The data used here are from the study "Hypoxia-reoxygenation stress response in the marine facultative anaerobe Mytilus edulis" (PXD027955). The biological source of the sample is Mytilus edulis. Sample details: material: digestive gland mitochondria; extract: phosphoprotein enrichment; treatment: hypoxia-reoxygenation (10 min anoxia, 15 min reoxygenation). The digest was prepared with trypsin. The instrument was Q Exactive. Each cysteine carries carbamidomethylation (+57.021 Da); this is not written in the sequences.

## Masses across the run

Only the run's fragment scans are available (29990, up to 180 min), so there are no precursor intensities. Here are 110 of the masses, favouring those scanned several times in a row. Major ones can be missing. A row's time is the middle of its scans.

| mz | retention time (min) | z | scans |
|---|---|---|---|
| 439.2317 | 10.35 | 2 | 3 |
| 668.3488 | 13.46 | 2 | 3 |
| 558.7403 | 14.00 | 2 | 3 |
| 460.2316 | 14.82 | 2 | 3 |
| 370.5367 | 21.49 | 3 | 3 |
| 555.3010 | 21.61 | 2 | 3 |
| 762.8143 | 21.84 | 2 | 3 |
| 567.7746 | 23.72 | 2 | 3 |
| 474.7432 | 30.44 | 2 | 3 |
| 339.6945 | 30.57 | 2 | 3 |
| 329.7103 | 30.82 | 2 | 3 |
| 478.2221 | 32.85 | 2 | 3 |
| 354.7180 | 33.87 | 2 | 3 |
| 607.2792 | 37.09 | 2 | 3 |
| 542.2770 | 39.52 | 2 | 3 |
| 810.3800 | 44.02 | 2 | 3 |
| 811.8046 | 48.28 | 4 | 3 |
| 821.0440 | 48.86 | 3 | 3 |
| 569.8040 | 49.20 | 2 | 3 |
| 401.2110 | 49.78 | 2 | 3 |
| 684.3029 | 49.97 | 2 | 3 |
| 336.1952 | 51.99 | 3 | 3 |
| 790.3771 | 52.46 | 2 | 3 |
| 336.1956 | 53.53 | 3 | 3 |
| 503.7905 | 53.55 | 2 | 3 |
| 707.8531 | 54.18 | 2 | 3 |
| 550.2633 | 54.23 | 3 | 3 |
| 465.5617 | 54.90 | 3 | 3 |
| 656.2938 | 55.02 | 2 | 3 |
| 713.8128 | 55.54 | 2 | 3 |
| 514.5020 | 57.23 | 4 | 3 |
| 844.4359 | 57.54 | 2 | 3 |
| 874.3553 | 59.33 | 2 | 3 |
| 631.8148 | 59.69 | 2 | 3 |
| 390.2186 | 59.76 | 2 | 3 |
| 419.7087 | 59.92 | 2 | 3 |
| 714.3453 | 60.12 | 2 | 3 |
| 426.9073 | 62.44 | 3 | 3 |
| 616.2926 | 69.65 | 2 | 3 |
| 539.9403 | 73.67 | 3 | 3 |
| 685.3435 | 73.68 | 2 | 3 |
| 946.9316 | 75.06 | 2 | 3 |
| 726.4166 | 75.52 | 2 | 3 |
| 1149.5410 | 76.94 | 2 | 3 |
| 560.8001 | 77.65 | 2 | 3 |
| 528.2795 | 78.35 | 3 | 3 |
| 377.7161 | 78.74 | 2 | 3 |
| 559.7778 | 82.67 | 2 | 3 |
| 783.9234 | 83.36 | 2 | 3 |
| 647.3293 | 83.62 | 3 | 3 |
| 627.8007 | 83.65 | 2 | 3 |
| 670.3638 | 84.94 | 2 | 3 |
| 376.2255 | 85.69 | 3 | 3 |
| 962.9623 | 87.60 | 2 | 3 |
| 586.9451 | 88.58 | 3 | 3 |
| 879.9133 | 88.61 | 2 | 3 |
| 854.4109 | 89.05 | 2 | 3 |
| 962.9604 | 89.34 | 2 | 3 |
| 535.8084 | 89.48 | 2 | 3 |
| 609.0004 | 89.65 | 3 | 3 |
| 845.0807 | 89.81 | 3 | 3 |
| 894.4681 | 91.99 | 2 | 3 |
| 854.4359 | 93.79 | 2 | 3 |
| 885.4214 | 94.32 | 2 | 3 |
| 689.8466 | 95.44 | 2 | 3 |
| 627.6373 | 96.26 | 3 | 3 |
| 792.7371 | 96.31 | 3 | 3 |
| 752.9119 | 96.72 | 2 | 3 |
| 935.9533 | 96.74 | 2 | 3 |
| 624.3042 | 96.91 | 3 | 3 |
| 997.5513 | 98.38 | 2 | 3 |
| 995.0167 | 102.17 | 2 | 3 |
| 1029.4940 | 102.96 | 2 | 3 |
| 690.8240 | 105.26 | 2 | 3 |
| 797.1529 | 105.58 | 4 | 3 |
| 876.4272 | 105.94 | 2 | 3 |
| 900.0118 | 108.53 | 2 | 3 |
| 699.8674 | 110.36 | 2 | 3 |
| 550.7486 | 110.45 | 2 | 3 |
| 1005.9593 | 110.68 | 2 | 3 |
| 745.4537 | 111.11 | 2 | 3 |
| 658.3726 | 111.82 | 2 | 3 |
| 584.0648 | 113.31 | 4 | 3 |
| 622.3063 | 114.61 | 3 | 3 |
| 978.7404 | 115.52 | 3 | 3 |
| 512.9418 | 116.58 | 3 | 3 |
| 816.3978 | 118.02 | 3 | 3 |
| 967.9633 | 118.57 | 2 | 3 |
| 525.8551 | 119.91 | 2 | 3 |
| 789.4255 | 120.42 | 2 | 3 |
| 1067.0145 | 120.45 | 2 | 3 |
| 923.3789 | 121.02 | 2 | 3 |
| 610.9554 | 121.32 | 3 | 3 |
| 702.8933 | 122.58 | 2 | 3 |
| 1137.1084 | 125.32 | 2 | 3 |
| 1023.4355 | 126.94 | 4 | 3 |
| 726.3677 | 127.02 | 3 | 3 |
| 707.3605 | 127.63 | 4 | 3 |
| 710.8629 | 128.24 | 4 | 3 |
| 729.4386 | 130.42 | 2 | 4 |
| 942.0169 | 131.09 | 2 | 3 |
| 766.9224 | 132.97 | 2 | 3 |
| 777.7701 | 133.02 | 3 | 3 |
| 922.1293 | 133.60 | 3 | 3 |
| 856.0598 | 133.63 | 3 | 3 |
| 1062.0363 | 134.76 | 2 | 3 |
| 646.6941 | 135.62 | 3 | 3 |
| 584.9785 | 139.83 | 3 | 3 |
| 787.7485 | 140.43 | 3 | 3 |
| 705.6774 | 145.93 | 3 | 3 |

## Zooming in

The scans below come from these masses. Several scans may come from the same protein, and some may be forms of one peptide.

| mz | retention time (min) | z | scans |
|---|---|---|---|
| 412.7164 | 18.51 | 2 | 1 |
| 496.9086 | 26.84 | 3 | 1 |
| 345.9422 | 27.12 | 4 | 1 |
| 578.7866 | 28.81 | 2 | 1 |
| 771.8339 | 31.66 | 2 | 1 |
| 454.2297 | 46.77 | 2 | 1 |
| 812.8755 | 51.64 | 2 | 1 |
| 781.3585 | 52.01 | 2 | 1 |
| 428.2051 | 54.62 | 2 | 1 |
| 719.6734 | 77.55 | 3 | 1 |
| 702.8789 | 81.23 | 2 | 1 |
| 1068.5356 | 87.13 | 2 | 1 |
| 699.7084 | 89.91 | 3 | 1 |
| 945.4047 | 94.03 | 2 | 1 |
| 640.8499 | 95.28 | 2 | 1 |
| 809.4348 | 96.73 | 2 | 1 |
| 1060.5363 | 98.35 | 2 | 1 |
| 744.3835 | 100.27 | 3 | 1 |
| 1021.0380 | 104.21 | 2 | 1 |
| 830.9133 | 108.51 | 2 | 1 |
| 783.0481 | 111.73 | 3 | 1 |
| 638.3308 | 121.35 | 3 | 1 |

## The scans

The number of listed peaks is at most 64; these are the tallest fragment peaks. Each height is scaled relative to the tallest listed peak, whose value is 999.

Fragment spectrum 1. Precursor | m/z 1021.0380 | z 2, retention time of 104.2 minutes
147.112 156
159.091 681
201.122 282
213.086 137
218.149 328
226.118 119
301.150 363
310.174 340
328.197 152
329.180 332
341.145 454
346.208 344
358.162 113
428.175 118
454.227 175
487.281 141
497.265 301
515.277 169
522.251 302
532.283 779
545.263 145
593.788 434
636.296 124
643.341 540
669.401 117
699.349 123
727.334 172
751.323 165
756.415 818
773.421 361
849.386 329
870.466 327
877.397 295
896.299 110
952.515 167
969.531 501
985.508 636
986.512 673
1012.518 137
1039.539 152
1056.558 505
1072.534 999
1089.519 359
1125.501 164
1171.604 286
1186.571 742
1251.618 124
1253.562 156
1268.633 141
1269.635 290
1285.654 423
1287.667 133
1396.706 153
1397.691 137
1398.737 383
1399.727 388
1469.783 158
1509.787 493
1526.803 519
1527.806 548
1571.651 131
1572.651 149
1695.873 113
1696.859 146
Ranked matches:
1) KGDTLGALNVSPDQLWQAK, probability 99%
Source protein: Sidoreflexin (MEDL_59934, A0A8S3UQR7)
Assignments:
147.112 156 y1
159.091 681 immonium W
201.122 282 y2-NH3
213.086 137 int. PD
218.149 328 y2
226.118 119 n/a
301.150 363 b3
310.174 340 n/a
328.197 152 y3-H2O
329.180 332 y3-NH3
341.145 454 int. PDQ
346.208 344 y3
358.162 113 n/a
428.175 118 int. SPDQ
454.227 175 int. PDQL
487.281 141 n/a
497.265 301 b5-H2O
515.277 169 b5
522.251 302 n/a
532.283 779 y4
545.263 145 n/a
593.788 434 n/a
636.296 124 n/a
643.341 540 b7
669.401 117 n/a
699.349 123 n/a
727.334 172 n/a
751.323 165 n/a
756.415 818 b8
773.421 361 y6
849.386 329 n/a
870.466 327 b9
877.397 295 n/a
896.299 110 n/a
952.515 167 b10-NH3
969.531 501 b10
985.508 636 y8
986.512 673 y8 isotope
1012.518 137 p-NH3++
1039.539 152 b11-NH3
1056.558 505 b11
1072.534 999 y9
1089.519 359 n/a
1125.501 164 n/a
1171.604 286 y10
1186.571 742 n/a
1251.618 124 b13-NH3
1253.562 156 n/a
1268.633 141 b13
1269.635 290 n/a
1285.654 423 y11
1287.667 133 n/a
1396.706 153 b14
1397.691 137 n/a
1398.737 383 y12
1399.727 388 n/a
1469.783 158 y13
1509.787 493 b15
1526.803 519 y14
1527.806 548 y14 isotope
1571.651 131 n/a
1572.651 149 n/a
1695.873 113 b16
1696.859 146 n/a

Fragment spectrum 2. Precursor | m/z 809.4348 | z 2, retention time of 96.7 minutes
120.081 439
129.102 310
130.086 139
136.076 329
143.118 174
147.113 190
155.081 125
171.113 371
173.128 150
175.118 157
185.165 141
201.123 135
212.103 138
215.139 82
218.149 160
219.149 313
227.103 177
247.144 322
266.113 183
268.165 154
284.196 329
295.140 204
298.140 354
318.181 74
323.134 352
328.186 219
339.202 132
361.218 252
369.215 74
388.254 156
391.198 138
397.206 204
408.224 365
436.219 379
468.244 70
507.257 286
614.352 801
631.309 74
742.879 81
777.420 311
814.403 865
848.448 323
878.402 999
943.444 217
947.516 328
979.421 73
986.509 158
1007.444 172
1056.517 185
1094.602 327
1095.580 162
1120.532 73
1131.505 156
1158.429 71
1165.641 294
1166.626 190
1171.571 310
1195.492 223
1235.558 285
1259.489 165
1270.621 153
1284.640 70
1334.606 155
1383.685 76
Ranked matches:
1) QGPGLAFVAYPEAVAK, probability 99%
Source protein: Uncharacterized protein (MEDL_42657, A0A8S3TE52)
Assignments:
120.081 439 immonium F
129.102 310 y1-H2O
130.086 139 y1-NH3
136.076 329 immonium Y
143.118 174 n/a
147.113 190 y1
155.081 125 n/a
171.113 371 n/a
173.128 150 n/a
175.118 157 n/a
185.165 141 n/a
201.123 135 y2-NH3
212.103 138 int. GPG
215.139 82 n/a
218.149 160 y2
219.149 313 n/a
227.103 177 n/a
247.144 322 n/a
266.113 183 b3-NH3
268.165 154 int. PGL
284.196 329 n/a
295.140 204 n/a
298.140 354 int. PEA
318.181 74 int. AFV
323.134 352 b4-NH3
328.186 219 n/a
339.202 132 int. PGLA
361.218 252 n/a
369.215 74 n/a
388.254 156 y4
391.198 138 n/a
397.206 204 int. PEAV
408.224 365 n/a
436.219 379 b5-NH3
468.244 70 int. PEAVA
507.257 286 b6-NH3
614.352 801 y6
631.309 74 n/a
742.879 81 n/a
777.420 311 y7
814.403 865 n/a
848.448 323 y8
878.402 999 n/a
943.444 217 n/a
947.516 328 y9
979.421 73 n/a
986.509 158 b10-H2O
1007.444 172 n/a
1056.517 185 n/a
1094.602 327 y10
1095.580 162 n/a
1120.532 73 n/a
1131.505 156 n/a
1158.429 71 n/a
1165.641 294 y11
1166.626 190 n/a
1171.571 310 n/a
1195.492 223 n/a
1235.558 285 n/a
1259.489 165 n/a
1270.621 153 n/a
1284.640 70 b13-NH3
1334.606 155 n/a
1383.685 76 b14-NH3
Probably mixed in: AVLVDLEPGTM[Oxidation]DSVR, 2+, precursor 809.41. Ions: b2 171.113, y1 175.118, b3 284.196, y3 361.218, y8 878.402, y9 1007.444, y10 1120.532, y11 1235.558

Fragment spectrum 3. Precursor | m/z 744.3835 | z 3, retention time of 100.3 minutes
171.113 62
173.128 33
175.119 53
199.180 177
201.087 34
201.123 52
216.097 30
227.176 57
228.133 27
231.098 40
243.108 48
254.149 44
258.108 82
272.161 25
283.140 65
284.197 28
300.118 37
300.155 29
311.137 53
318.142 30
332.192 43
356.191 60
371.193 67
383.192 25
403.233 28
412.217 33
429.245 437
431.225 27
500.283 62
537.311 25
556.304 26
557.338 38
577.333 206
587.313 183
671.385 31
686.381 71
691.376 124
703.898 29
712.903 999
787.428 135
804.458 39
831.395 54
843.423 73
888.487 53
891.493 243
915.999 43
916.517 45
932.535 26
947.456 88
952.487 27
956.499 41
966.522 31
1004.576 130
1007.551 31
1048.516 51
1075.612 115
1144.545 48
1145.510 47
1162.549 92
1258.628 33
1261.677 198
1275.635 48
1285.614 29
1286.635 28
Ranked matches:
1) AVTESINQLINTCTVSAPGQK, probability 99%
Source protein: TLN (MEDL_3174, A0A8S3Q0V7)
Assignments:
171.113 62 b2
173.128 33 n/a
175.119 53 n/a
199.180 177 n/a
201.087 34 n/a
201.123 52 n/a
216.097 30 n/a
227.176 57 n/a
228.133 27 n/a
231.098 40 n/a
243.108 48 n/a
254.149 44 b3-H2O
258.108 82 n/a
272.161 25 b3
283.140 65 int. PGQ
284.197 28 n/a
300.118 37 n/a
300.155 29 n/a
311.137 53 n/a
318.142 30 n/a
332.192 43 y3
356.191 60 int. INQ
371.193 67 n/a
383.192 25 b4-H2O
403.233 28 n/a
412.217 33 y4-NH3
429.245 437 y4
431.225 27 n/a
500.283 62 y5
537.311 25 n/a
556.304 26 n/a
557.338 38 n/a
577.333 206 n/a
587.313 183 y6
671.385 31 n/a
686.381 71 y7
691.376 124 n/a
703.898 29 n/a
712.903 999 n/a
787.428 135 y8
804.458 39 n/a
831.395 54 n/a
843.423 73 b8
888.487 53 n/a
891.493 243 n/a
915.999 43 n/a
916.517 45 n/a
932.535 26 n/a
947.456 88 y9
952.487 27 n/a
956.499 41 b9
966.522 31 n/a
1004.576 130 n/a
1007.551 31 n/a
1048.516 51 y10
1075.612 115 n/a
1144.545 48 y11-H2O
1145.510 47 n/a
1162.549 92 y11
1258.628 33 n/a
1261.677 198 n/a
1275.635 48 y12
1285.614 29 n/a
1286.635 28 n/a

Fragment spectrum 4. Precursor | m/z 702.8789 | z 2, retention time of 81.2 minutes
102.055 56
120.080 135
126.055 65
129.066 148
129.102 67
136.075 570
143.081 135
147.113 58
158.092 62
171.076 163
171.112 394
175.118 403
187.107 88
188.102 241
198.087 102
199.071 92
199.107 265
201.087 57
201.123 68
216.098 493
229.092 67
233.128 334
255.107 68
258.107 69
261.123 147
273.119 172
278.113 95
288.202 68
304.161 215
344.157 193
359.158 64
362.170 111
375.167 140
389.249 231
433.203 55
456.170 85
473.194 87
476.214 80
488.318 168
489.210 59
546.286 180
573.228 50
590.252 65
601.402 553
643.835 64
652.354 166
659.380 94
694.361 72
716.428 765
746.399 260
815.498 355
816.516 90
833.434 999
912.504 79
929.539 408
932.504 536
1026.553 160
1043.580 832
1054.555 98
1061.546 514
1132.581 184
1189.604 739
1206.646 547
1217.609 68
Ranked matches:
1) TPYNNVDLVTIR, probability 99%
Source protein: isocitrate dehydrogenase (NAD(+)) (MEDL_51462, A0A8S3TZL8)
Assignments:
102.055 56 n/a
120.080 135 n/a
126.055 65 n/a
129.066 148 n/a
129.102 67 n/a
136.075 570 immonium Y
143.081 135 n/a
147.113 58 n/a
158.092 62 y1-NH3
171.076 163 n/a
171.112 394 a2
175.118 403 y1
187.107 88 n/a
188.102 241 n/a
198.087 102 n/a
199.071 92 n/a
199.107 265 b2
201.087 57 n/a
201.123 68 int. VT
216.098 493 n/a
229.092 67 int. NN
233.128 334 int. PY-CO
255.107 68 n/a
258.107 69 n/a
261.123 147 int. PY
273.119 172 n/a
278.113 95 int. YN
288.202 68 y2
304.161 215 n/a
344.157 193 b3-H2O
359.158 64 n/a
362.170 111 b3
375.167 140 int. PYN
389.249 231 y3
433.203 55 n/a
456.170 85 n/a
473.194 87 n/a
476.214 80 b4
488.318 168 y4
489.210 59 int. PYNN
546.286 180 n/a
573.228 50 b5-NH3
590.252 65 b5
601.402 553 y5
643.835 64 y11-NH3++
652.354 166 y11++
659.380 94 n/a
694.361 72 p-NH3++
716.428 765 y6
746.399 260 n/a
815.498 355 y7
816.516 90 n/a
833.434 999 n/a
912.504 79 y8-NH3
929.539 408 y8
932.504 536 n/a
1026.553 160 y9-NH3
1043.580 832 y9
1054.555 98 n/a
1061.546 514 n/a
1132.581 184 n/a
1189.604 739 n/a
1206.646 547 y10
1217.609 68 n/a

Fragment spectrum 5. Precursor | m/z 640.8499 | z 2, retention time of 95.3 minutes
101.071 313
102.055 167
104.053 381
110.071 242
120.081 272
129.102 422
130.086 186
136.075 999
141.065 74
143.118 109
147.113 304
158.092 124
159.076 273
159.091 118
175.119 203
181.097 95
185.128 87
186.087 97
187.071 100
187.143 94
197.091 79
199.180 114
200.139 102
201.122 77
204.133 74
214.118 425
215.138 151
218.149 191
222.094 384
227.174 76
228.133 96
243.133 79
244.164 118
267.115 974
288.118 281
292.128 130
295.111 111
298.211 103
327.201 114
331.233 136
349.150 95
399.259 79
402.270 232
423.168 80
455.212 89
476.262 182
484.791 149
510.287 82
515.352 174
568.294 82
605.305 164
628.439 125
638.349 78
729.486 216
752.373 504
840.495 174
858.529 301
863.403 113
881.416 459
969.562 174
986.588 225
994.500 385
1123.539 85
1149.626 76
Ranked matches:
1) MYQETLLALAK, probability 99%
Source protein: TLN (MEDL_3174, A0A8S3Q0V7)
Assignments:
101.071 313 immonium Q
102.055 167 immonium E
104.053 381 immonium M
110.071 242 n/a
120.081 272 n/a
129.102 422 y1-H2O
130.086 186 y1-NH3
136.075 999 immonium Y
141.065 74 n/a
143.118 109 n/a
147.113 304 y1
158.092 124 n/a
159.076 273 n/a
159.091 118 n/a
175.119 203 n/a
181.097 95 n/a
185.128 87 n/a
186.087 97 n/a
187.071 100 n/a
187.143 94 n/a
197.091 79 n/a
199.180 114 n/a
200.139 102 y2-H2O
201.122 77 y2-NH3
204.133 74 n/a
214.118 425 n/a
215.138 151 n/a
218.149 191 y2
222.094 384 n/a
227.174 76 n/a
228.133 96 n/a
243.133 79 n/a
244.164 118 n/a
267.115 974 a2
288.118 281 n/a
292.128 130 n/a
295.111 111 b2
298.211 103 int. LLA
327.201 114 n/a
331.233 136 y3
349.150 95 n/a
399.259 79 int. TLLA
402.270 232 y4
423.168 80 b3
455.212 89 n/a
476.262 182 n/a
484.791 149 y9-H2O++
510.287 82 n/a
515.352 174 y5
568.294 82 n/a
605.305 164 n/a
628.439 125 y6
638.349 78 n/a
729.486 216 y7
752.373 504 n/a
840.495 174 n/a
858.529 301 y8
863.403 113 n/a
881.416 459 n/a
969.562 174 y9-NH3
986.588 225 y9
994.500 385 n/a
1123.539 85 n/a
1149.626 76 n/a

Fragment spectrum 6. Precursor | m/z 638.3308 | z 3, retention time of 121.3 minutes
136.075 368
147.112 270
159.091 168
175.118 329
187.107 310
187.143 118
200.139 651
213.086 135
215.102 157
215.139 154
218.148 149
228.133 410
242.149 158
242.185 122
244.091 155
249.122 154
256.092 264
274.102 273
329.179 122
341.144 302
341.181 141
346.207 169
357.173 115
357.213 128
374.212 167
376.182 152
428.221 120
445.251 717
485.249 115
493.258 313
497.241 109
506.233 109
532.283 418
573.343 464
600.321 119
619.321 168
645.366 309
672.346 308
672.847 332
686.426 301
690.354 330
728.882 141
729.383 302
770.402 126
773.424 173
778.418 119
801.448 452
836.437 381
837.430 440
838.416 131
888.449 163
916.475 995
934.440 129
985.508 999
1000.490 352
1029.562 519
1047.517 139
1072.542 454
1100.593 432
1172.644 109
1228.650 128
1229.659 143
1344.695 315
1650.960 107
Relative to scan 1, the neutral mass is about 128.09 Da lighter. Shared peaks include scan 1's y1, y2, y3, y4, y6, y8 and y9.
Ranked matches:
1) GDTLGALNVSPDQLWQAK, probability 99%
Source protein: Sidoreflexin (MEDL_59934, A0A8S3UQR7)
Assignments:
136.075 368 n/a
147.112 270 y1
159.091 168 immonium W
175.118 329 n/a
187.107 310 n/a
187.143 118 n/a
200.139 651 y2-H2O
213.086 135 n/a
215.102 157 n/a
215.139 154 n/a
218.148 149 y2
228.133 410 n/a
242.149 158 int. LGA
242.185 122 n/a
244.091 155 n/a
249.122 154 n/a
256.092 264 b3-H2O
274.102 273 b3
329.179 122 y3-NH3
341.144 302 int. PDQ
341.181 141 n/a
346.207 169 y3
357.173 115 int. DQL
357.213 128 n/a
374.212 167 n/a
376.182 152 n/a
428.221 120 n/a
445.251 717 n/a
485.249 115 n/a
493.258 313 y8++
497.241 109 b6-H2O
506.233 109 n/a
532.283 418 y4
573.343 464 n/a
600.321 119 n/a
619.321 168 y17+++
645.366 309 y5
672.346 308 n/a
672.847 332 n/a
686.426 301 n/a
690.354 330 n/a
728.882 141 n/a
729.383 302 n/a
770.402 126 n/a
773.424 173 y6
778.418 119 n/a
801.448 452 n/a
836.437 381 n/a
837.430 440 n/a
838.416 131 n/a
888.449 163 y7
916.475 995 n/a
934.440 129 n/a
985.508 999 y8
1000.490 352 n/a
1029.562 519 n/a
1047.517 139 n/a
1072.542 454 y9
1100.593 432 n/a
1172.644 109 n/a
1228.650 128 n/a
1229.659 143 n/a
1344.695 315 n/a
1650.960 107 n/a
Probably mixed in: IKDVIDQAIDDLKAQAR, 3+, precursor 638.02. Ions: y1 175.118, b2 242.185, b3 357.213, y3 374.212, y4 445.251, y5 573.343, y6 686.426, y7 801.448, y8 916.475, y9 1029.562, y10 1100.593, y11 1228.650

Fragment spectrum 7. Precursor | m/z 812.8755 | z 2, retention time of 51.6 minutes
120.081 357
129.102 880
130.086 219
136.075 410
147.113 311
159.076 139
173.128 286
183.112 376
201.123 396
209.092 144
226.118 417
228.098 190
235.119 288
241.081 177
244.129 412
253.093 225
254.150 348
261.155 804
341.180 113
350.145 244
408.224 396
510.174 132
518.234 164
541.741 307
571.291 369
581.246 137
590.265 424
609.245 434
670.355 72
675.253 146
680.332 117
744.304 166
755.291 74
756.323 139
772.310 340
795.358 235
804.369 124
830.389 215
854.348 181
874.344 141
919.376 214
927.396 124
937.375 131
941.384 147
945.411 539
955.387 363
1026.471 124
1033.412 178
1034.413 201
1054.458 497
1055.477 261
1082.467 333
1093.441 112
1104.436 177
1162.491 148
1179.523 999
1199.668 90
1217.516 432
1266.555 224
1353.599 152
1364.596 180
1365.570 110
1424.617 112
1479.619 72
Ranked matches:
1) LSASSPHDCVYFNK, probability 99%
Source protein: Sidoreflexin (MEDL_59934, A0A8S3UQR7)
Assignments:
120.081 357 immonium F
129.102 880 y1-H2O
130.086 219 y1-NH3
136.075 410 immonium Y
147.113 311 y1
159.076 139 int. SA
173.128 286 a2
183.112 376 b2-H2O
201.123 396 b2
209.092 144 n/a
226.118 417 n/a
228.098 190 n/a
235.119 288 int. PH
241.081 177 n/a
244.129 412 y2-NH3
253.093 225 int. HD
254.150 348 b3-H2O
261.155 804 y2
341.180 113 b4-H2O
350.145 244 int. PHD
408.224 396 y3
510.174 132 int. PHDC
518.234 164 n/a
541.741 307 y8++
571.291 369 y4
581.246 137 n/a
590.265 424 y9++
609.245 434 int. PHDCV
670.355 72 y5
675.253 146 n/a
680.332 117 b7
744.304 166 n/a
755.291 74 n/a
756.323 139 y13++
772.310 340 int. PHDCVY
795.358 235 b8
804.369 124 p-NH3++
830.389 215 y6
854.348 181 n/a
874.344 141 n/a
919.376 214 n/a
927.396 124 y7-H2O
937.375 131 b9-H2O
941.384 147 n/a
945.411 539 y7
955.387 363 b9
1026.471 124 a10
1033.412 178 n/a
1034.413 201 n/a
1054.458 497 b10
1055.477 261 n/a
1082.467 333 y8
1093.441 112 n/a
1104.436 177 n/a
1162.491 148 y9-NH3
1179.523 999 y9
1199.668 90 n/a
1217.516 432 b11
1266.555 224 y10
1353.599 152 y11
1364.596 180 b12
1365.570 110 n/a
1424.617 112 y12
1479.619 72 n/a

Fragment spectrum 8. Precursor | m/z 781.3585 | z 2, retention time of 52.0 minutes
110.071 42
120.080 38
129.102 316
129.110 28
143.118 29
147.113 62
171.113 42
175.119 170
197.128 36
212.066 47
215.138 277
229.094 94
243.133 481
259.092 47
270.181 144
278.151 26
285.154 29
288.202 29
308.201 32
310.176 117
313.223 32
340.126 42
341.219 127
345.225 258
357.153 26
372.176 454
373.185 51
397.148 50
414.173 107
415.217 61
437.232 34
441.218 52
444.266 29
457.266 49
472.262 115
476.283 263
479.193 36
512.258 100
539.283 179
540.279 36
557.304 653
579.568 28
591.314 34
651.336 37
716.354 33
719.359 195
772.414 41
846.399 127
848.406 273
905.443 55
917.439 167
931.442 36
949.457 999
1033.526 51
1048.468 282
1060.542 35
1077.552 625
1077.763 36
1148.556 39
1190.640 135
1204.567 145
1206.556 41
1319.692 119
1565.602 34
Ranked matches:
1) NNQGVMASSDPDGLR picked at isotope +1, probability 99%
Source protein: GLRA2 (MEDL_47683, A0A8S3TV94)
Assignments:
110.071 42 n/a
120.080 38 n/a
129.102 316 n/a
129.110 28 n/a
143.118 29 n/a
147.113 62 n/a
171.113 42 n/a
175.119 170 y1
197.128 36 n/a
212.066 47 b2-NH3
215.138 277 n/a
229.094 94 b2
243.133 481 n/a
259.092 47 n/a
270.181 144 n/a
278.151 26 n/a
285.154 29 int. QGV
288.202 29 y2
308.201 32 n/a
310.176 117 n/a
313.223 32 n/a
340.126 42 b3-NH3
341.219 127 n/a
345.225 258 y3
357.153 26 b3
372.176 454 n/a
373.185 51 n/a
397.148 50 b4-NH3
414.173 107 b4
415.217 61 n/a
437.232 34 n/a
441.218 52 n/a
444.266 29 n/a
457.266 49 n/a
472.262 115 n/a
476.283 263 n/a
479.193 36 n/a
512.258 100 n/a
539.283 179 y5-H2O
540.279 36 y5-NH3
557.304 653 y5
579.568 28 n/a
591.314 34 n/a
651.336 37 n/a
716.354 33 n/a
719.359 195 n/a
772.414 41 n/a
846.399 127 y8
848.406 273 n/a
905.443 55 n/a
917.439 167 y9
931.442 36 n/a
949.457 999 n/a
1033.526 51 n/a
1048.468 282 y10
1060.542 35 n/a
1077.552 625 n/a
1077.763 36 n/a
1148.556 39 n/a
1190.640 135 n/a
1204.567 145 y12
1206.556 41 n/a
1319.692 119 n/a
1565.602 34 n/a

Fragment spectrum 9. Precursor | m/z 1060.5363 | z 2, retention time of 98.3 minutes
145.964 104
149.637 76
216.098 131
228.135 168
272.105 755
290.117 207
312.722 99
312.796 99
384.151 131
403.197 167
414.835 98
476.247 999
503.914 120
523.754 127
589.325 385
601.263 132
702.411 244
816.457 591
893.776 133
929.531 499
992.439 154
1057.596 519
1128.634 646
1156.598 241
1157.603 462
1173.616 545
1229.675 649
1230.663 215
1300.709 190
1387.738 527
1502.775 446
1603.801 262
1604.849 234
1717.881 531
Ranked matches:
1) ASMLNTDSATAQLNLINQSK, probability 99%
Source protein: TLN (MEDL_3174, A0A8S3Q0V7)
Assignments:
145.964 104 n/a
149.637 76 n/a
216.098 131 int. NT
228.135 168 int. LN
272.105 755 b3-H2O
290.117 207 b3
312.722 99 n/a
312.796 99 n/a
384.151 131 n/a
403.197 167 b4
414.835 98 n/a
476.247 999 y4
503.914 120 n/a
523.754 127 n/a
589.325 385 y5
601.263 132 b6-NH3
702.411 244 y6
816.457 591 y7
893.776 133 n/a
929.531 499 y8
992.439 154 b10
1057.596 519 y9
1128.634 646 y10
1156.598 241 n/a
1157.603 462 n/a
1173.616 545 n/a
1229.675 649 y11
1230.663 215 n/a
1300.709 190 y12
1387.738 527 y13
1502.775 446 y14
1603.801 262 y15
1604.849 234 n/a
1717.881 531 y16

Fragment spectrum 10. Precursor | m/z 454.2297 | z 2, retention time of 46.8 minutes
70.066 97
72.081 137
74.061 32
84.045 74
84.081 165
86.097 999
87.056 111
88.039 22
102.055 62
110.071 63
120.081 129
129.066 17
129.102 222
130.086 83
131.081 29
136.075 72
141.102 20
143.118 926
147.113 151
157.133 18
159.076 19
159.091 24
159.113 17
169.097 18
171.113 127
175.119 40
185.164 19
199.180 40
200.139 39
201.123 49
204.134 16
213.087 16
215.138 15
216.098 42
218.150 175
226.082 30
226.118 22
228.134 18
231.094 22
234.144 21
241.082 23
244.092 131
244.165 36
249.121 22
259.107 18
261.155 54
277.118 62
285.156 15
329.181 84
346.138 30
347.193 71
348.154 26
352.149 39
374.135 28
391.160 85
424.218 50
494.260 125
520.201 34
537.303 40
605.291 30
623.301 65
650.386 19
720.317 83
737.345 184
Ranked matches:
1) GLNEFEAK, probability 99%
Source protein: TLN (MEDL_3174, A0A8S3Q0V7)
Assignments:
70.066 97 n/a
72.081 137 n/a
74.061 32 n/a
84.045 74 immonium E-H2O
84.081 165 immonium K-NH3
86.097 999 immonium L/I
87.056 111 immonium N
88.039 22 n/a
102.055 62 immonium E
110.071 63 n/a
120.081 129 immonium F
129.066 17 n/a
129.102 222 y1-H2O
130.086 83 y1-NH3
131.081 29 n/a
136.075 72 n/a
141.102 20 n/a
143.118 926 a2
147.113 151 y1
157.133 18 n/a
159.076 19 n/a
159.091 24 n/a
159.113 17 n/a
169.097 18 n/a
171.113 127 b2
175.119 40 n/a
185.164 19 n/a
199.180 40 n/a
200.139 39 y2-H2O
201.123 49 y2-NH3
204.134 16 n/a
213.087 16 n/a
215.138 15 n/a
216.098 42 int. NE-CO
218.150 175 y2
226.082 30 int. NE-H2O
226.118 22 n/a
228.134 18 int. LN
231.094 22 n/a
234.144 21 n/a
241.082 23 n/a
244.092 131 int. NE
244.165 36 n/a
249.121 22 int. EF-CO
259.107 18 int. EF-H2O
261.155 54 n/a
277.118 62 int. EF
285.156 15 b3
329.181 84 y3-H2O
346.138 30 n/a
347.193 71 y3
348.154 26 int. FEA
352.149 39 n/a
374.135 28 n/a
391.160 85 int. NEF
424.218 50 n/a
494.260 125 y4
520.201 34 int. NEFE
537.303 40 n/a
605.291 30 y5-H2O
623.301 65 y5
650.386 19 n/a
720.317 83 y6-NH3
737.345 184 y6

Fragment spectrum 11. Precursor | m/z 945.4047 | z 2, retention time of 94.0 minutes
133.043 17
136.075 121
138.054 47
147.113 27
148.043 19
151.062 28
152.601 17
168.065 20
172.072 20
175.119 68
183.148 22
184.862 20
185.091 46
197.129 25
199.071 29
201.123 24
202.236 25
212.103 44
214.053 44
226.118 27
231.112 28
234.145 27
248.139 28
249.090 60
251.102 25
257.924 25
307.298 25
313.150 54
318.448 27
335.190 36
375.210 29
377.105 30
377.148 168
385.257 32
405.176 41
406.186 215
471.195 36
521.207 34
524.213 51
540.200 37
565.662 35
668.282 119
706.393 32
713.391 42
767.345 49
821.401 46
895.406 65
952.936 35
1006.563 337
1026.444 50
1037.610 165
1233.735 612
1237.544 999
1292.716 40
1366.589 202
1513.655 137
Ranked matches:
1) TM[Oxidation]QFEPNMQVFDACR, probability 99%
Source protein: TLN (MEDL_3174, A0A8S3Q0V7)
Assignments:
133.043 17 immonium C(cam)
136.075 121 n/a
138.054 47 n/a
147.113 27 n/a
148.043 19 n/a
151.062 28 n/a
152.601 17 n/a
168.065 20 n/a
172.072 20 n/a
175.119 68 y1
183.148 22 n/a
184.862 20 n/a
185.091 46 b2-CH4SO
197.129 25 n/a
199.071 29 n/a
201.123 24 n/a
202.236 25 n/a
212.103 44 int. PN
214.053 44 n/a
226.118 27 n/a
231.112 28 n/a
234.145 27 n/a
248.139 28 n/a
249.090 60 b2
251.102 25 n/a
257.924 25 n/a
307.298 25 n/a
313.150 54 b3-CH4SO
318.448 27 n/a
335.190 36 n/a
375.210 29 n/a
377.105 30 n/a
377.148 168 b3
385.257 32 n/a
405.176 41 int. QFE
406.186 215 y3
471.195 36 n/a
521.207 34 y4
524.213 51 b4
540.200 37 n/a
565.662 35 n/a
668.282 119 y5
706.393 32 n/a
713.391 42 n/a
767.345 49 y6
821.401 46 n/a
895.406 65 y7
952.936 35 n/a
1006.563 337 n/a
1026.444 50 y8
1037.610 165 n/a
1233.735 612 n/a
1237.544 999 y10
1292.716 40 n/a
1366.589 202 y11
1513.655 137 y12

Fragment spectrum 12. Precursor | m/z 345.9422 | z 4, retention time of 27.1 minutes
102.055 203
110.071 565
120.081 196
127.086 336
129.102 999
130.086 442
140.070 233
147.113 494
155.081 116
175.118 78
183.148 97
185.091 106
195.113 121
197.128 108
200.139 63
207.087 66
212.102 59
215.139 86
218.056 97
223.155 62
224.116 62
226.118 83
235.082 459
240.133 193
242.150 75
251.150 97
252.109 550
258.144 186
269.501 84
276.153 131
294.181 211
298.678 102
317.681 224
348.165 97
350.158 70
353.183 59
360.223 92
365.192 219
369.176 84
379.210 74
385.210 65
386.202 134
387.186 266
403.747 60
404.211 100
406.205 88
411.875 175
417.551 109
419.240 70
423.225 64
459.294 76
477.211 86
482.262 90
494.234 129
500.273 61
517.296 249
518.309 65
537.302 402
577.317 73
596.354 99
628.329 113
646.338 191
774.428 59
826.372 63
Ranked matches:
1) INHIEKELQEK, probability 99%
Source protein: Sidoreflexin (MEDL_59934, A0A8S3UQR7)
Assignments:
102.055 203 immonium E
110.071 565 immonium H
120.081 196 n/a
127.086 336 n/a
129.102 999 y1-H2O
130.086 442 y1-NH3
140.070 233 n/a
147.113 494 y1
155.081 116 n/a
175.118 78 n/a
183.148 97 n/a
185.091 106 n/a
195.113 121 n/a
197.128 108 n/a
200.139 63 a2
207.087 66 n/a
212.102 59 n/a
215.139 86 n/a
218.056 97 n/a
223.155 62 n/a
224.116 62 n/a
226.118 83 n/a
235.082 459 n/a
240.133 193 n/a
242.150 75 n/a
251.150 97 n/a
252.109 550 n/a
258.144 186 y2-H2O
269.501 84 n/a
276.153 131 y2
294.181 211 n/a
298.678 102 n/a
317.681 224 n/a
348.165 97 b3-NH3
350.158 70 n/a
353.183 59 n/a
360.223 92 n/a
365.192 219 b3
369.176 84 n/a
379.210 74 y6-NH3++
385.210 65 y9+++
386.202 134 y3-H2O
387.186 266 y3-NH3
403.747 60 n/a
404.211 100 y3
406.205 88 n/a
411.875 175 n/a
417.551 109 n/a
419.240 70 n/a
423.225 64 y10+++
459.294 76 n/a
477.211 86 n/a
482.262 90 n/a
494.234 129 int. NHIE
500.273 61 y4-NH3
517.296 249 y4
518.309 65 n/a
537.302 402 n/a
577.317 73 y9++
596.354 99 n/a
628.329 113 y5-H2O
646.338 191 y5
774.428 59 y6
826.372 63 n/a

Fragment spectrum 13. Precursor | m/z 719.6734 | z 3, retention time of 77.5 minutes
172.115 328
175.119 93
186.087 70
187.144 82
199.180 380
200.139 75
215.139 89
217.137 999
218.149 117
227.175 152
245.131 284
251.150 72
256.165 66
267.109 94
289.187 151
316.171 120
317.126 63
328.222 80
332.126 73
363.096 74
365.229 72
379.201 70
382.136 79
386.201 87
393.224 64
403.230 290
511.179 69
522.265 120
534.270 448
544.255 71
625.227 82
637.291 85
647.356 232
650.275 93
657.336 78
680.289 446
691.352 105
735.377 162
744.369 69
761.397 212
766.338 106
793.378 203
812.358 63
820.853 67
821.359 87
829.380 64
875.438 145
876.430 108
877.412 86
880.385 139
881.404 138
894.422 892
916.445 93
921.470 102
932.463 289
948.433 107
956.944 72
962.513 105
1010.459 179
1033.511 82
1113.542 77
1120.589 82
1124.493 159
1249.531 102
Ranked matches:
1) MLAALHEDENTGNNLMNAAK, probability 99%
Source protein: TLN (MEDL_3174, A0A8S3Q0V7)
Assignments:
172.115 328 n/a
175.119 93 n/a
186.087 70 int. NA
187.144 82 n/a
199.180 380 n/a
200.139 75 y2-H2O
215.139 89 n/a
217.137 999 a2
218.149 117 y2
227.175 152 n/a
245.131 284 b2
251.150 72 int. LH
256.165 66 int. LAA
267.109 94 int. HE
289.187 151 y3
316.171 120 b3
317.126 63 int. MNA
328.222 80 n/a
332.126 73 n/a
363.096 74 n/a
365.229 72 n/a
379.201 70 n/a
382.136 79 int. HED
386.201 87 y4-NH3
393.224 64 int. AALH
403.230 290 y4
511.179 69 int. HEDE
522.265 120 n/a
534.270 448 y5
544.255 71 n/a
625.227 82 n/a
637.291 85 n/a
647.356 232 y6
650.275 93 n/a
657.336 78 n/a
680.289 446 n/a
691.352 105 n/a
735.377 162 n/a
744.369 69 y7-NH3
761.397 212 y7
766.338 106 n/a
793.378 203 n/a
812.358 63 n/a
820.853 67 y15-NH3++
821.359 87 y15-NH3++ isotope
829.380 64 n/a
875.438 145 y8
876.430 108 n/a
877.412 86 n/a
880.385 139 n/a
881.404 138 n/a
894.422 892 n/a
916.445 93 n/a
921.470 102 n/a
932.463 289 y9
948.433 107 y18-NH3++
956.944 72 y18++
962.513 105 n/a
1010.459 179 b9
1033.511 82 y10
1113.542 77 n/a
1120.589 82 n/a
1124.493 159 b10
1249.531 102 n/a

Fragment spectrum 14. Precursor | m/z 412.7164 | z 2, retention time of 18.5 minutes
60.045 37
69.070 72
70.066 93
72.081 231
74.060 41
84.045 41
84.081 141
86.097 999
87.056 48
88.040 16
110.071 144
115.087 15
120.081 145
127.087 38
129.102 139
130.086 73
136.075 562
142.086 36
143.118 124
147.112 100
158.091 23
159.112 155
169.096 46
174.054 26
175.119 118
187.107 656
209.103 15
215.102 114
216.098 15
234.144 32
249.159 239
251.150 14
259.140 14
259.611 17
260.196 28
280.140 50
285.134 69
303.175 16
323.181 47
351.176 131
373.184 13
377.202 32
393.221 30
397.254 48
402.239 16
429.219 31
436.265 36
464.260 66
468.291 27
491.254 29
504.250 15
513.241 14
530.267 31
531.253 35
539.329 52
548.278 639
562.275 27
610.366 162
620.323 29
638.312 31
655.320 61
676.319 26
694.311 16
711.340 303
Ranked matches:
1) IYGTNTR, probability 75%
2) SVSMVSSK, probability 15%
Assignments (first sequence):
60.045 37 n/a
69.070 72 n/a
70.066 93 n/a
72.081 231 n/a
74.060 41 immonium T
84.045 41 n/a
84.081 141 n/a
86.097 999 immonium L/I
87.056 48 immonium N
88.040 16 n/a
110.071 144 n/a
115.087 15 n/a
120.081 145 n/a
127.087 38 n/a
129.102 139 n/a
130.086 73 n/a
136.075 562 immonium Y
142.086 36 n/a
143.118 124 n/a
147.112 100 n/a
158.091 23 y1-NH3
159.112 155 n/a
169.096 46 n/a
174.054 26 n/a
175.119 118 y1
187.107 656 n/a
209.103 15 n/a
215.102 114 n/a
216.098 15 int. TN
234.144 32 n/a
249.159 239 a2
251.150 14 n/a
259.140 14 b2-H2O
259.611 17 n/a
260.196 28 n/a
280.140 50 n/a
285.134 69 n/a
303.175 16 n/a
323.181 47 n/a
351.176 131 n/a
373.184 13 y3-NH3
377.202 32 n/a
393.221 30 n/a
397.254 48 n/a
402.239 16 n/a
429.219 31 n/a
436.265 36 n/a
464.260 66 n/a
468.291 27 n/a
491.254 29 y4
504.250 15 n/a
513.241 14 n/a
530.267 31 y5-H2O
531.253 35 b5-H2O
539.329 52 n/a
548.278 639 y5
562.275 27 n/a
610.366 162 n/a
620.323 29 n/a
638.312 31 n/a
655.320 61 n/a
676.319 26 n/a
694.311 16 y6-NH3
711.340 303 y6
Probably mixed in: DVAAAHIK, 2+, precursor 412.73. Ions: y1 147.112, b2 215.102, y2 260.196, y3 397.254, y4 468.291, y5 539.329, y6 610.366

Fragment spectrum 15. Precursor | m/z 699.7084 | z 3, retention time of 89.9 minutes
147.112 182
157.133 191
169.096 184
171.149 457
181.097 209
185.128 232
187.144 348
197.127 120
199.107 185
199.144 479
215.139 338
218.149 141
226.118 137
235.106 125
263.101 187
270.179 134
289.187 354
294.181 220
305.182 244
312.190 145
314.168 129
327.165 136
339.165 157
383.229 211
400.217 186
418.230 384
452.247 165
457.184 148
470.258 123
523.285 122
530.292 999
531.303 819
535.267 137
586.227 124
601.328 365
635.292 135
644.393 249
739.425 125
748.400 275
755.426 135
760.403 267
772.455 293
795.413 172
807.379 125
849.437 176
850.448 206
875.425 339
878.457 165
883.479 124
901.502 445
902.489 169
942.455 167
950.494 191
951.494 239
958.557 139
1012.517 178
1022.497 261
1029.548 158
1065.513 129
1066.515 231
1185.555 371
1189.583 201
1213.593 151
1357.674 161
Ranked matches:
1) VVAPTIASPACQEQLIEAAK picked at isotope +1, probability 99%
Source protein: TLN (MEDL_3174, A0A8S3Q0V7)
Assignments:
147.112 182 y1
157.133 191 n/a
169.096 184 n/a
171.149 457 a2
181.097 209 n/a
185.128 232 n/a
187.144 348 n/a
197.127 120 n/a
199.107 185 n/a
199.144 479 b2
215.139 338 n/a
218.149 141 y2
226.118 137 n/a
235.106 125 n/a
263.101 187 n/a
270.179 134 b3
289.187 354 y3
294.181 220 int. PTI-H2O
305.182 244 n/a
312.190 145 int. PTI
314.168 129 int. IEA
327.165 136 int. ASPA
339.165 157 n/a
383.229 211 int. APTI
400.217 186 y4-H2O
418.230 384 y4
452.247 165 n/a
457.184 148 int. PACQ
470.258 123 int. PTIAS
523.285 122 n/a
530.292 999 n/a
531.303 819 y5
535.267 137 n/a
586.227 124 int. PACQE
601.328 365 n/a
635.292 135 n/a
644.393 249 y6
739.425 125 b8
748.400 275 n/a
755.426 135 y7-NH3
760.403 267 n/a
772.455 293 y7
795.413 172 n/a
807.379 125 n/a
849.437 176 n/a
850.448 206 n/a
875.425 339 n/a
878.457 165 n/a
883.479 124 y8-H2O
901.502 445 y8
902.489 169 n/a
942.455 167 n/a
950.494 191 n/a
951.494 239 n/a
958.557 139 n/a
1012.517 178 y9-NH3
1022.497 261 n/a
1029.548 158 y9
1065.513 129 n/a
1066.515 231 n/a
1185.555 371 n/a
1189.583 201 y10
1213.593 151 n/a
1357.674 161 y12

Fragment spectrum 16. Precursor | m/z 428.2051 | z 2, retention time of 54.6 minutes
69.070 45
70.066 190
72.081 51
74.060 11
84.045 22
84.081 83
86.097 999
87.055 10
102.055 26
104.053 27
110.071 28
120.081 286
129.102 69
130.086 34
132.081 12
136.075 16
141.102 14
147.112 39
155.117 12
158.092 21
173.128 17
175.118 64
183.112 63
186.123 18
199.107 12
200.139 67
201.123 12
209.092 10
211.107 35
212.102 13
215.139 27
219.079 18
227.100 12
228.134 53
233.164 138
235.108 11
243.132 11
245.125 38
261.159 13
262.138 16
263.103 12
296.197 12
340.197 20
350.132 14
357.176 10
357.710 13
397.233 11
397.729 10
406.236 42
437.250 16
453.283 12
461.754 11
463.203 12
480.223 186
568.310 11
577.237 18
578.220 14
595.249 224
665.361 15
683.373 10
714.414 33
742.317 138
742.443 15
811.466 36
Ranked matches:
1) IFDSMSR, probability 90%
Source protein: isocitrate dehydrogenase (NAD(+)) (MEDL_51462, A0A8S3TZL8)
Assignments:
69.070 45 n/a
70.066 190 n/a
72.081 51 n/a
74.060 11 n/a
84.045 22 n/a
84.081 83 n/a
86.097 999 immonium L/I
87.055 10 n/a
102.055 26 n/a
104.053 27 immonium M
110.071 28 n/a
120.081 286 immonium F
129.102 69 n/a
130.086 34 n/a
132.081 12 n/a
136.075 16 n/a
141.102 14 n/a
147.112 39 n/a
155.117 12 n/a
158.092 21 y1-NH3
173.128 17 n/a
175.118 64 y1
183.112 63 n/a
186.123 18 n/a
199.107 12 n/a
200.139 67 n/a
201.123 12 n/a
209.092 10 n/a
211.107 35 n/a
212.102 13 n/a
215.139 27 n/a
219.079 18 int. SM
227.100 12 n/a
228.134 53 n/a
233.164 138 a2
235.108 11 int. FD-CO
243.132 11 n/a
245.125 38 y2-NH3
261.159 13 b2
262.138 16 n/a
263.103 12 int. FD
296.197 12 n/a
340.197 20 n/a
350.132 14 int. FDS
357.176 10 n/a
357.710 13 n/a
397.233 11 n/a
397.729 10 n/a
406.236 42 n/a
437.250 16 n/a
453.283 12 n/a
461.754 11 n/a
463.203 12 n/a
480.223 186 y4
568.310 11 n/a
577.237 18 y5-H2O
578.220 14 y5-NH3
595.249 224 y5
665.361 15 n/a
683.373 10 n/a
714.414 33 n/a
742.317 138 y6
742.443 15 n/a
811.466 36 n/a

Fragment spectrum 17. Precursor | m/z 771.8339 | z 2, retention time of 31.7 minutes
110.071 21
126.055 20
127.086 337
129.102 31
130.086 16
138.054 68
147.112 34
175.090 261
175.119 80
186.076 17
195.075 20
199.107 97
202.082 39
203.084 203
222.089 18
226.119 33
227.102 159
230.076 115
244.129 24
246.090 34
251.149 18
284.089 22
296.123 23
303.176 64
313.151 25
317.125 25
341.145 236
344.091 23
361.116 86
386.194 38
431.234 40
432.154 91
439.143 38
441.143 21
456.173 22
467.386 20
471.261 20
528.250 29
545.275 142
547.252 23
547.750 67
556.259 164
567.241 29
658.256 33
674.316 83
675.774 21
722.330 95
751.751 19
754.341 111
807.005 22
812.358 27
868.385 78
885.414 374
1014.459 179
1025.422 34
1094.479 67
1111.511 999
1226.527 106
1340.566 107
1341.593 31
Ranked matches:
1) AMNDPENPENQQR, probability 99%
Source protein: TLN (MEDL_3174, A0A8S3Q0V7)
Assignments:
110.071 21 n/a
126.055 20 n/a
127.086 337 n/a
129.102 31 n/a
130.086 16 n/a
138.054 68 n/a
147.112 34 n/a
175.090 261 a2
175.119 80 y1
186.076 17 n/a
195.075 20 n/a
199.107 97 int. PE-CO
202.082 39 int. ND-CO
203.084 203 b2
222.089 18 n/a
226.119 33 n/a
227.102 159 int. PE
230.076 115 int. ND
244.129 24 n/a
246.090 34 int. MN
251.149 18 n/a
284.089 22 n/a
296.123 23 n/a
303.176 64 y2
313.151 25 n/a
317.125 25 b3
341.145 236 int. PEN
344.091 23 n/a
361.116 86 int. MND
386.194 38 y6++
431.234 40 y3
432.154 91 b4
439.143 38 n/a
441.143 21 n/a
456.173 22 int. NDPE
467.386 20 n/a
471.261 20 n/a
528.250 29 y4-NH3
545.275 142 y4
547.252 23 y9-H2O++
547.750 67 y9-NH3++
556.259 164 y9++
567.241 29 int. PENPE
658.256 33 b6
674.316 83 y5
675.774 21 n/a
722.330 95 n/a
751.751 19 n/a
754.341 111 y6-NH3
807.005 22 n/a
812.358 27 n/a
868.385 78 y7-NH3
885.414 374 y7
1014.459 179 y8
1025.422 34 n/a
1094.479 67 y9-NH3
1111.511 999 y9
1226.527 106 y10
1340.566 107 y11
1341.593 31 n/a

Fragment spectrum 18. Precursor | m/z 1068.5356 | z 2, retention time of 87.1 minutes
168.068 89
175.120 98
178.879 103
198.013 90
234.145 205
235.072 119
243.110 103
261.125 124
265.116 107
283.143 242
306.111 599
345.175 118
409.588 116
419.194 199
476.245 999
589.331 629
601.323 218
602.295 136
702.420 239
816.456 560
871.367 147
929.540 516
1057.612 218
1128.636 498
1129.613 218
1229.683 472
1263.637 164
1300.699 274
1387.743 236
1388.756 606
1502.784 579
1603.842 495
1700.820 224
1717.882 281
Against scan 9, this peptide measures about 16.00 Da heavier. Recurring here: scan 9's y8, y9, y10, y11, y12, y13, y14 and y16. Moved by the same mass: that scan's b3 to 306.111, b4 to 419.194.
Ranked matches:
1) ASM[Oxidation]LNTDSATAQLNLINQSK, probability 99%
Source protein: TLN (MEDL_3174, A0A8S3Q0V7)
Assignments:
168.068 89 n/a
175.120 98 n/a
178.879 103 n/a
198.013 90 n/a
234.145 205 y2
235.072 119 int. SM[Oxidation]
243.110 103 int. NQ
261.125 124 int. M[Oxidation]L
265.116 107 n/a
283.143 242 n/a
306.111 599 b3
345.175 118 y3-NH3
409.588 116 n/a
419.194 199 b4
476.245 999 y4
589.331 629 y5
601.323 218 n/a
602.295 136 n/a
702.420 239 y6
816.456 560 y7
871.367 147 n/a
929.540 516 y8
1057.612 218 y9
1128.636 498 y10
1129.613 218 n/a
1229.683 472 y11
1263.637 164 n/a
1300.699 274 y12
1387.743 236 y13
1388.756 606 n/a
1502.784 579 y14
1603.842 495 y15
1700.820 224 y16-NH3
1717.882 281 y16

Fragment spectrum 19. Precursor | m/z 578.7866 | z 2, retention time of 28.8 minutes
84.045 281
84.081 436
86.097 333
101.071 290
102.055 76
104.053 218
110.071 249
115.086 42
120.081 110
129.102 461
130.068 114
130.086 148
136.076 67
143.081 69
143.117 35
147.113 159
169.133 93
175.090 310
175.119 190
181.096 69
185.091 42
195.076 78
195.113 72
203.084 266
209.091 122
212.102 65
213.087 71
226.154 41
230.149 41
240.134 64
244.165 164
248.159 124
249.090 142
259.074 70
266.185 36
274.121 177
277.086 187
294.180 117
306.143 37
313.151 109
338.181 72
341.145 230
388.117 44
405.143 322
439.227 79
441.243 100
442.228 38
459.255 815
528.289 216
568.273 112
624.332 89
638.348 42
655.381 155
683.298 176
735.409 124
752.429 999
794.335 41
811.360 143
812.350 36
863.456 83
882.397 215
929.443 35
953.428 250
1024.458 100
Ranked matches:
1) M[Oxidation]EQPPVPNTK, probability 99%
Source protein: Uncharacterized protein (MEDL_42657, A0A8S3TE52)
Assignments:
84.045 281 immonium E-H2O
84.081 436 immonium K-NH3
86.097 333 n/a
101.071 290 immonium Q
102.055 76 immonium E
104.053 218 immonium M
110.071 249 n/a
115.086 42 n/a
120.081 110 n/a
129.102 461 y1-H2O
130.068 114 n/a
130.086 148 y1-NH3
136.076 67 n/a
143.081 69 n/a
143.117 35 n/a
147.113 159 y1
169.133 93 n/a
175.090 310 n/a
175.119 190 n/a
181.096 69 n/a
185.091 42 n/a
195.076 78 n/a
195.113 72 n/a
203.084 266 n/a
209.091 122 n/a
212.102 65 n/a
213.087 71 b2-CH4SO
226.154 41 n/a
230.149 41 y2-H2O
240.134 64 n/a
244.165 164 n/a
248.159 124 y2
249.090 142 a2
259.074 70 b2-H2O
266.185 36 n/a
274.121 177 n/a
277.086 187 b2
294.180 117 int. PPV
306.143 37 n/a
313.151 109 int. PNT
338.181 72 n/a
341.145 230 b3-CH4SO
388.117 44 b3-NH3
405.143 322 b3
439.227 79 n/a
441.243 100 y4-H2O
442.228 38 y4-NH3
459.255 815 y4
528.289 216 n/a
568.273 112 n/a
624.332 89 n/a
638.348 42 y6-NH3
655.381 155 y6
683.298 176 n/a
735.409 124 y7-NH3
752.429 999 y7
794.335 41 n/a
811.360 143 n/a
812.350 36 n/a
863.456 83 y8-NH3
882.397 215 n/a
929.443 35 n/a
953.428 250 n/a
1024.458 100 n/a
Probably mixed in: MAAAQDETYR, 2+, precursor 578.26. Ions: y1 175.119, b2 203.084, b3 274.121, y2 338.181, y3 439.227, y4 568.273, y5 683.298, y6 811.360, y7 882.397, y8 953.428

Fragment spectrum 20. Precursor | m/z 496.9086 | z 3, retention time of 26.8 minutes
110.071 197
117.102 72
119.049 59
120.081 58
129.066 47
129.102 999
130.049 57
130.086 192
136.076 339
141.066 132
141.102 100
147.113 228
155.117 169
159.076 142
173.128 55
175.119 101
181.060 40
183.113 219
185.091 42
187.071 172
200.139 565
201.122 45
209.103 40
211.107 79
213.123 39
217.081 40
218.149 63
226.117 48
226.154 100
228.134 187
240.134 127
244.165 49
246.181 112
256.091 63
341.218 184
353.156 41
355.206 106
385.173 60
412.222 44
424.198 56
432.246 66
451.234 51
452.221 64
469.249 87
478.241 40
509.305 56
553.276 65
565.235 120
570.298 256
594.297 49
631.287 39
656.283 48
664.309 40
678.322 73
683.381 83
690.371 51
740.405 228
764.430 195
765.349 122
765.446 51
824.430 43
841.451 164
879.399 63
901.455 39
Ranked matches:
1) NLGESM[Oxidation]TGITNHAK, probability 99%
Source protein: TLN (MEDL_3174, A0A8S3Q0V7)
Assignments:
110.071 197 immonium H
117.102 72 n/a
119.049 59 n/a
120.081 58 n/a
129.066 47 n/a
129.102 999 y1-H2O
130.049 57 n/a
130.086 192 y1-NH3
136.076 339 n/a
141.066 132 n/a
141.102 100 n/a
147.113 228 y1
155.117 169 n/a
159.076 142 n/a
173.128 55 n/a
175.119 101 n/a
181.060 40 n/a
183.113 219 n/a
185.091 42 n/a
187.071 172 n/a
200.139 565 a2
201.122 45 y2-NH3
209.103 40 n/a
211.107 79 b2-NH3
213.123 39 n/a
217.081 40 n/a
218.149 63 y2
226.117 48 n/a
226.154 100 n/a
228.134 187 b2
240.134 127 n/a
244.165 49 n/a
246.181 112 n/a
256.091 63 n/a
341.218 184 n/a
353.156 41 int. TNH
355.206 106 y3
385.173 60 n/a
412.222 44 y8-H2O++
424.198 56 n/a
432.246 66 n/a
451.234 51 n/a
452.221 64 y4-NH3
469.249 87 y4
478.241 40 n/a
509.305 56 n/a
553.276 65 y5-NH3
565.235 120 n/a
570.298 256 y5
594.297 49 n/a
631.287 39 y12++
656.283 48 n/a
664.309 40 n/a
678.322 73 n/a
683.381 83 y6
690.371 51 n/a
740.405 228 y7
764.430 195 n/a
765.349 122 n/a
765.446 51 n/a
824.430 43 y8-NH3
841.451 164 y8
879.399 63 n/a
901.455 39 n/a

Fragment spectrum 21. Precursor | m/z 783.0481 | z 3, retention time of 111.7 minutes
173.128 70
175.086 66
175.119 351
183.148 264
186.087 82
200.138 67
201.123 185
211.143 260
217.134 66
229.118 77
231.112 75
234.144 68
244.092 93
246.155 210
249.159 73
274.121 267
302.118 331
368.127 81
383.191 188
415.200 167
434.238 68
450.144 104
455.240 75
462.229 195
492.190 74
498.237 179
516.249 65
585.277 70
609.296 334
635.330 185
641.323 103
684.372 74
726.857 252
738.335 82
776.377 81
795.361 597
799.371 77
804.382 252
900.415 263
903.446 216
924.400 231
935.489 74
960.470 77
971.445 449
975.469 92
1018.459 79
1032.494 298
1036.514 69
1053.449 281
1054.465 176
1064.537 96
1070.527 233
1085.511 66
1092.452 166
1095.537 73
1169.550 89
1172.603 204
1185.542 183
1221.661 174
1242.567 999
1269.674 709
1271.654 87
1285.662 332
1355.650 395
Ranked matches:
1) ICM[Oxidation]AAPGM[Oxidation]LTPPFIMHALESK, probability 45%
Source protein: Sidoreflexin (MEDL_59934, A0A8S3UQR7), if the peptide is right
Assignments:
173.128 70 n/a
175.086 66 n/a
175.119 351 n/a
183.148 264 n/a
186.087 82 n/a
200.138 67 n/a
201.123 185 n/a
211.143 260 n/a
217.134 66 n/a
229.118 77 n/a
231.112 75 n/a
234.144 68 y2
244.092 93 n/a
246.155 210 n/a
249.159 73 n/a
274.121 267 b2
302.118 331 n/a
368.127 81 n/a
383.191 188 n/a
415.200 167 n/a
434.238 68 n/a
450.144 104 n/a
455.240 75 n/a
462.229 195 n/a
492.190 74 b4
498.237 179 n/a
516.249 65 n/a
585.277 70 n/a
609.296 334 n/a
635.330 185 y11++
641.323 103 n/a
684.372 74 y6
726.857 252 n/a
738.335 82 n/a
776.377 81 n/a
795.361 597 n/a
799.371 77 n/a
804.382 252 n/a
900.415 263 n/a
903.446 216 n/a
924.400 231 n/a
935.489 74 n/a
960.470 77 n/a
971.445 449 n/a
975.469 92 n/a
1018.459 79 n/a
1032.494 298 n/a
1036.514 69 n/a
1053.449 281 n/a
1054.465 176 n/a
1064.537 96 n/a
1070.527 233 n/a
1085.511 66 n/a
1092.452 166 n/a
1095.537 73 n/a
1169.550 89 n/a
1172.603 204 y10
1185.542 183 n/a
1221.661 174 n/a
1242.567 999 n/a
1269.674 709 y11
1271.654 87 n/a
1285.662 332 n/a
1355.650 395 b13-CH4SO

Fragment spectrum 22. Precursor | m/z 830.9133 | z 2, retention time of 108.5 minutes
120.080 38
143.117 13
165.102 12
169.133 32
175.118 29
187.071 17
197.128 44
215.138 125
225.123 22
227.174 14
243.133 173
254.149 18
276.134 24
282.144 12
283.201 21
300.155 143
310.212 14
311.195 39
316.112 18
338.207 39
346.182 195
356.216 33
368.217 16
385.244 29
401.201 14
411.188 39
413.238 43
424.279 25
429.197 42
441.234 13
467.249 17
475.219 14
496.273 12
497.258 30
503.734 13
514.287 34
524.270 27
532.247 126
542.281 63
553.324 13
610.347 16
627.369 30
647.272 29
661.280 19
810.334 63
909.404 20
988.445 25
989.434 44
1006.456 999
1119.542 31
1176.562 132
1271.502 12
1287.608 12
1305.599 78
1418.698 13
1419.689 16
Ranked matches:
1) ELLEGIPVYDADGNR, probability 99%
Source protein: Sidoreflexin (MEDL_59934, A0A8S3UQR7)
Assignments:
120.080 38 n/a
143.117 13 n/a
165.102 12 n/a
169.133 32 int. PV-CO
175.118 29 y1
187.071 17 int. EG
197.128 44 int. PV
215.138 125 a2
225.123 22 b2-H2O
227.174 14 int. LL
243.133 173 b2
254.149 18 n/a
276.134 24 n/a
282.144 12 int. LEG-H2O
283.201 21 n/a
300.155 143 int. LEG
310.212 14 int. IPV
311.195 39 n/a
316.112 18 n/a
338.207 39 b3-H2O
346.182 195 y3
356.216 33 b3
368.217 16 n/a
385.244 29 n/a
401.201 14 n/a
411.188 39 n/a
413.238 43 int. LLEG
424.279 25 n/a
429.197 42 n/a
441.234 13 n/a
467.249 17 b4-H2O
475.219 14 int. PVYD
496.273 12 n/a
497.258 30 n/a
503.734 13 y9++
514.287 34 a5
524.270 27 b5-H2O
532.247 126 y5
542.281 63 b5
553.324 13 n/a
610.347 16 n/a
627.369 30 n/a
647.272 29 y6
661.280 19 int. PVYDAD
810.334 63 y7
909.404 20 y8
988.445 25 y9-H2O
989.434 44 y9-NH3
1006.456 999 y9
1119.542 31 y10
1176.562 132 y11
1271.502 12 n/a
1287.608 12 n/a
1305.599 78 y12
1418.698 13 y13
1419.689 16 n/a

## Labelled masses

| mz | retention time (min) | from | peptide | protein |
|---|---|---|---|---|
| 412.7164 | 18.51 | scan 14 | IYGTNTR (uncertain) | - |
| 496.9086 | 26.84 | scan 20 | NLGESM[Oxidation]TGITNHAK | TLN (A0A8S3Q0V7) |
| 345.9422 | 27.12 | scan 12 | INHIEKELQEK | Sidoreflexin (A0A8S3UQR7) |
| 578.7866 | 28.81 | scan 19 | M[Oxidation]EQPPVPNTK | Uncharacterized protein (A0A8S3TE52) |
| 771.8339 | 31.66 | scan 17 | AMNDPENPENQQR | TLN (A0A8S3Q0V7) |
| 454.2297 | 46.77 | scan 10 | GLNEFEAK | TLN (A0A8S3Q0V7) |
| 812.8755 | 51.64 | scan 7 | LSASSPHDCVYFNK | Sidoreflexin (A0A8S3UQR7) |
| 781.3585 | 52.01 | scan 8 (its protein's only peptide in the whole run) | NNQGVMASSDPDGLR picked at isotope +1 | GLRA2 (A0A8S3TV94) (rests on one peptide) |
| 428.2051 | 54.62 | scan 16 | IFDSMSR | isocitrate dehydrogenase (NAD(+)) (A0A8S3TZL8) |
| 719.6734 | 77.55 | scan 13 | MLAALHEDENTGNNLMNAAK | TLN (A0A8S3Q0V7) |
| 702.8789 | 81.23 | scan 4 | TPYNNVDLVTIR | isocitrate dehydrogenase (NAD(+)) (A0A8S3TZL8) |
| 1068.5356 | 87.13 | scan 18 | ASM[Oxidation]LNTDSATAQLNLINQSK | TLN (A0A8S3Q0V7) |
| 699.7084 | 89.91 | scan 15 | VVAPTIASPACQEQLIEAAK picked at isotope +1 | TLN (A0A8S3Q0V7) |
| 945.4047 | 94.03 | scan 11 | TM[Oxidation]QFEPNMQVFDACR | TLN (A0A8S3Q0V7) |
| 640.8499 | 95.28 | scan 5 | MYQETLLALAK | TLN (A0A8S3Q0V7) |
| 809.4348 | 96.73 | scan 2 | QGPGLAFVAYPEAVAK | Uncharacterized protein (A0A8S3TE52) |
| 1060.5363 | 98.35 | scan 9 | ASMLNTDSATAQLNLINQSK | TLN (A0A8S3Q0V7) |
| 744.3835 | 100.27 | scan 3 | AVTESINQLINTCTVSAPGQK | TLN (A0A8S3Q0V7) |
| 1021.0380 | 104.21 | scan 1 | KGDTLGALNVSPDQLWQAK | Sidoreflexin (A0A8S3UQR7) |
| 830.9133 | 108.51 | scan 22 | ELLEGIPVYDADGNR | Sidoreflexin (A0A8S3UQR7) |
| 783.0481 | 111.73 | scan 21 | ICM[Oxidation]AAPGM[Oxidation]LTPPFIMHALESK (only a guess) | Sidoreflexin (A0A8S3UQR7), if the peptide is right |
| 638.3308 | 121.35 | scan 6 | GDTLGALNVSPDQLWQAK | Sidoreflexin (A0A8S3UQR7) |

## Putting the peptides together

- Scans 1, 6, 7, 12 and 22: 5 peptides of Sidoreflexin (MEDL_59934, A0A8S3UQR7). These scans cover residues 41-59, 187-201 and 280-304 of its 306 residues. Scan 21 may belong here too.
- Scans 2 and 19: 2 peptides of Uncharacterized protein (MEDL_42657, A0A8S3TE52). These scans cover residues 18-27 and 310-325 of its 578 residues.
- Scans 3, 5, 9, 10, 11, 13, 15, 17, 18 and 20: 9 peptides of TLN (MEDL_3174, A0A8S3Q0V7). These scans cover residues 18-32, 294-301, 552-571, 622-632, 661-680, 866-885, 1066-1078, 1235-1255 and 1296-1309 of its 1574 residues.
- Scans 4 and 16: 2 peptides of isocitrate dehydrogenase (NAD(+)) (MEDL_51462, A0A8S3TZL8). These scans cover residues 85-91 and 136-147 of its 287 residues.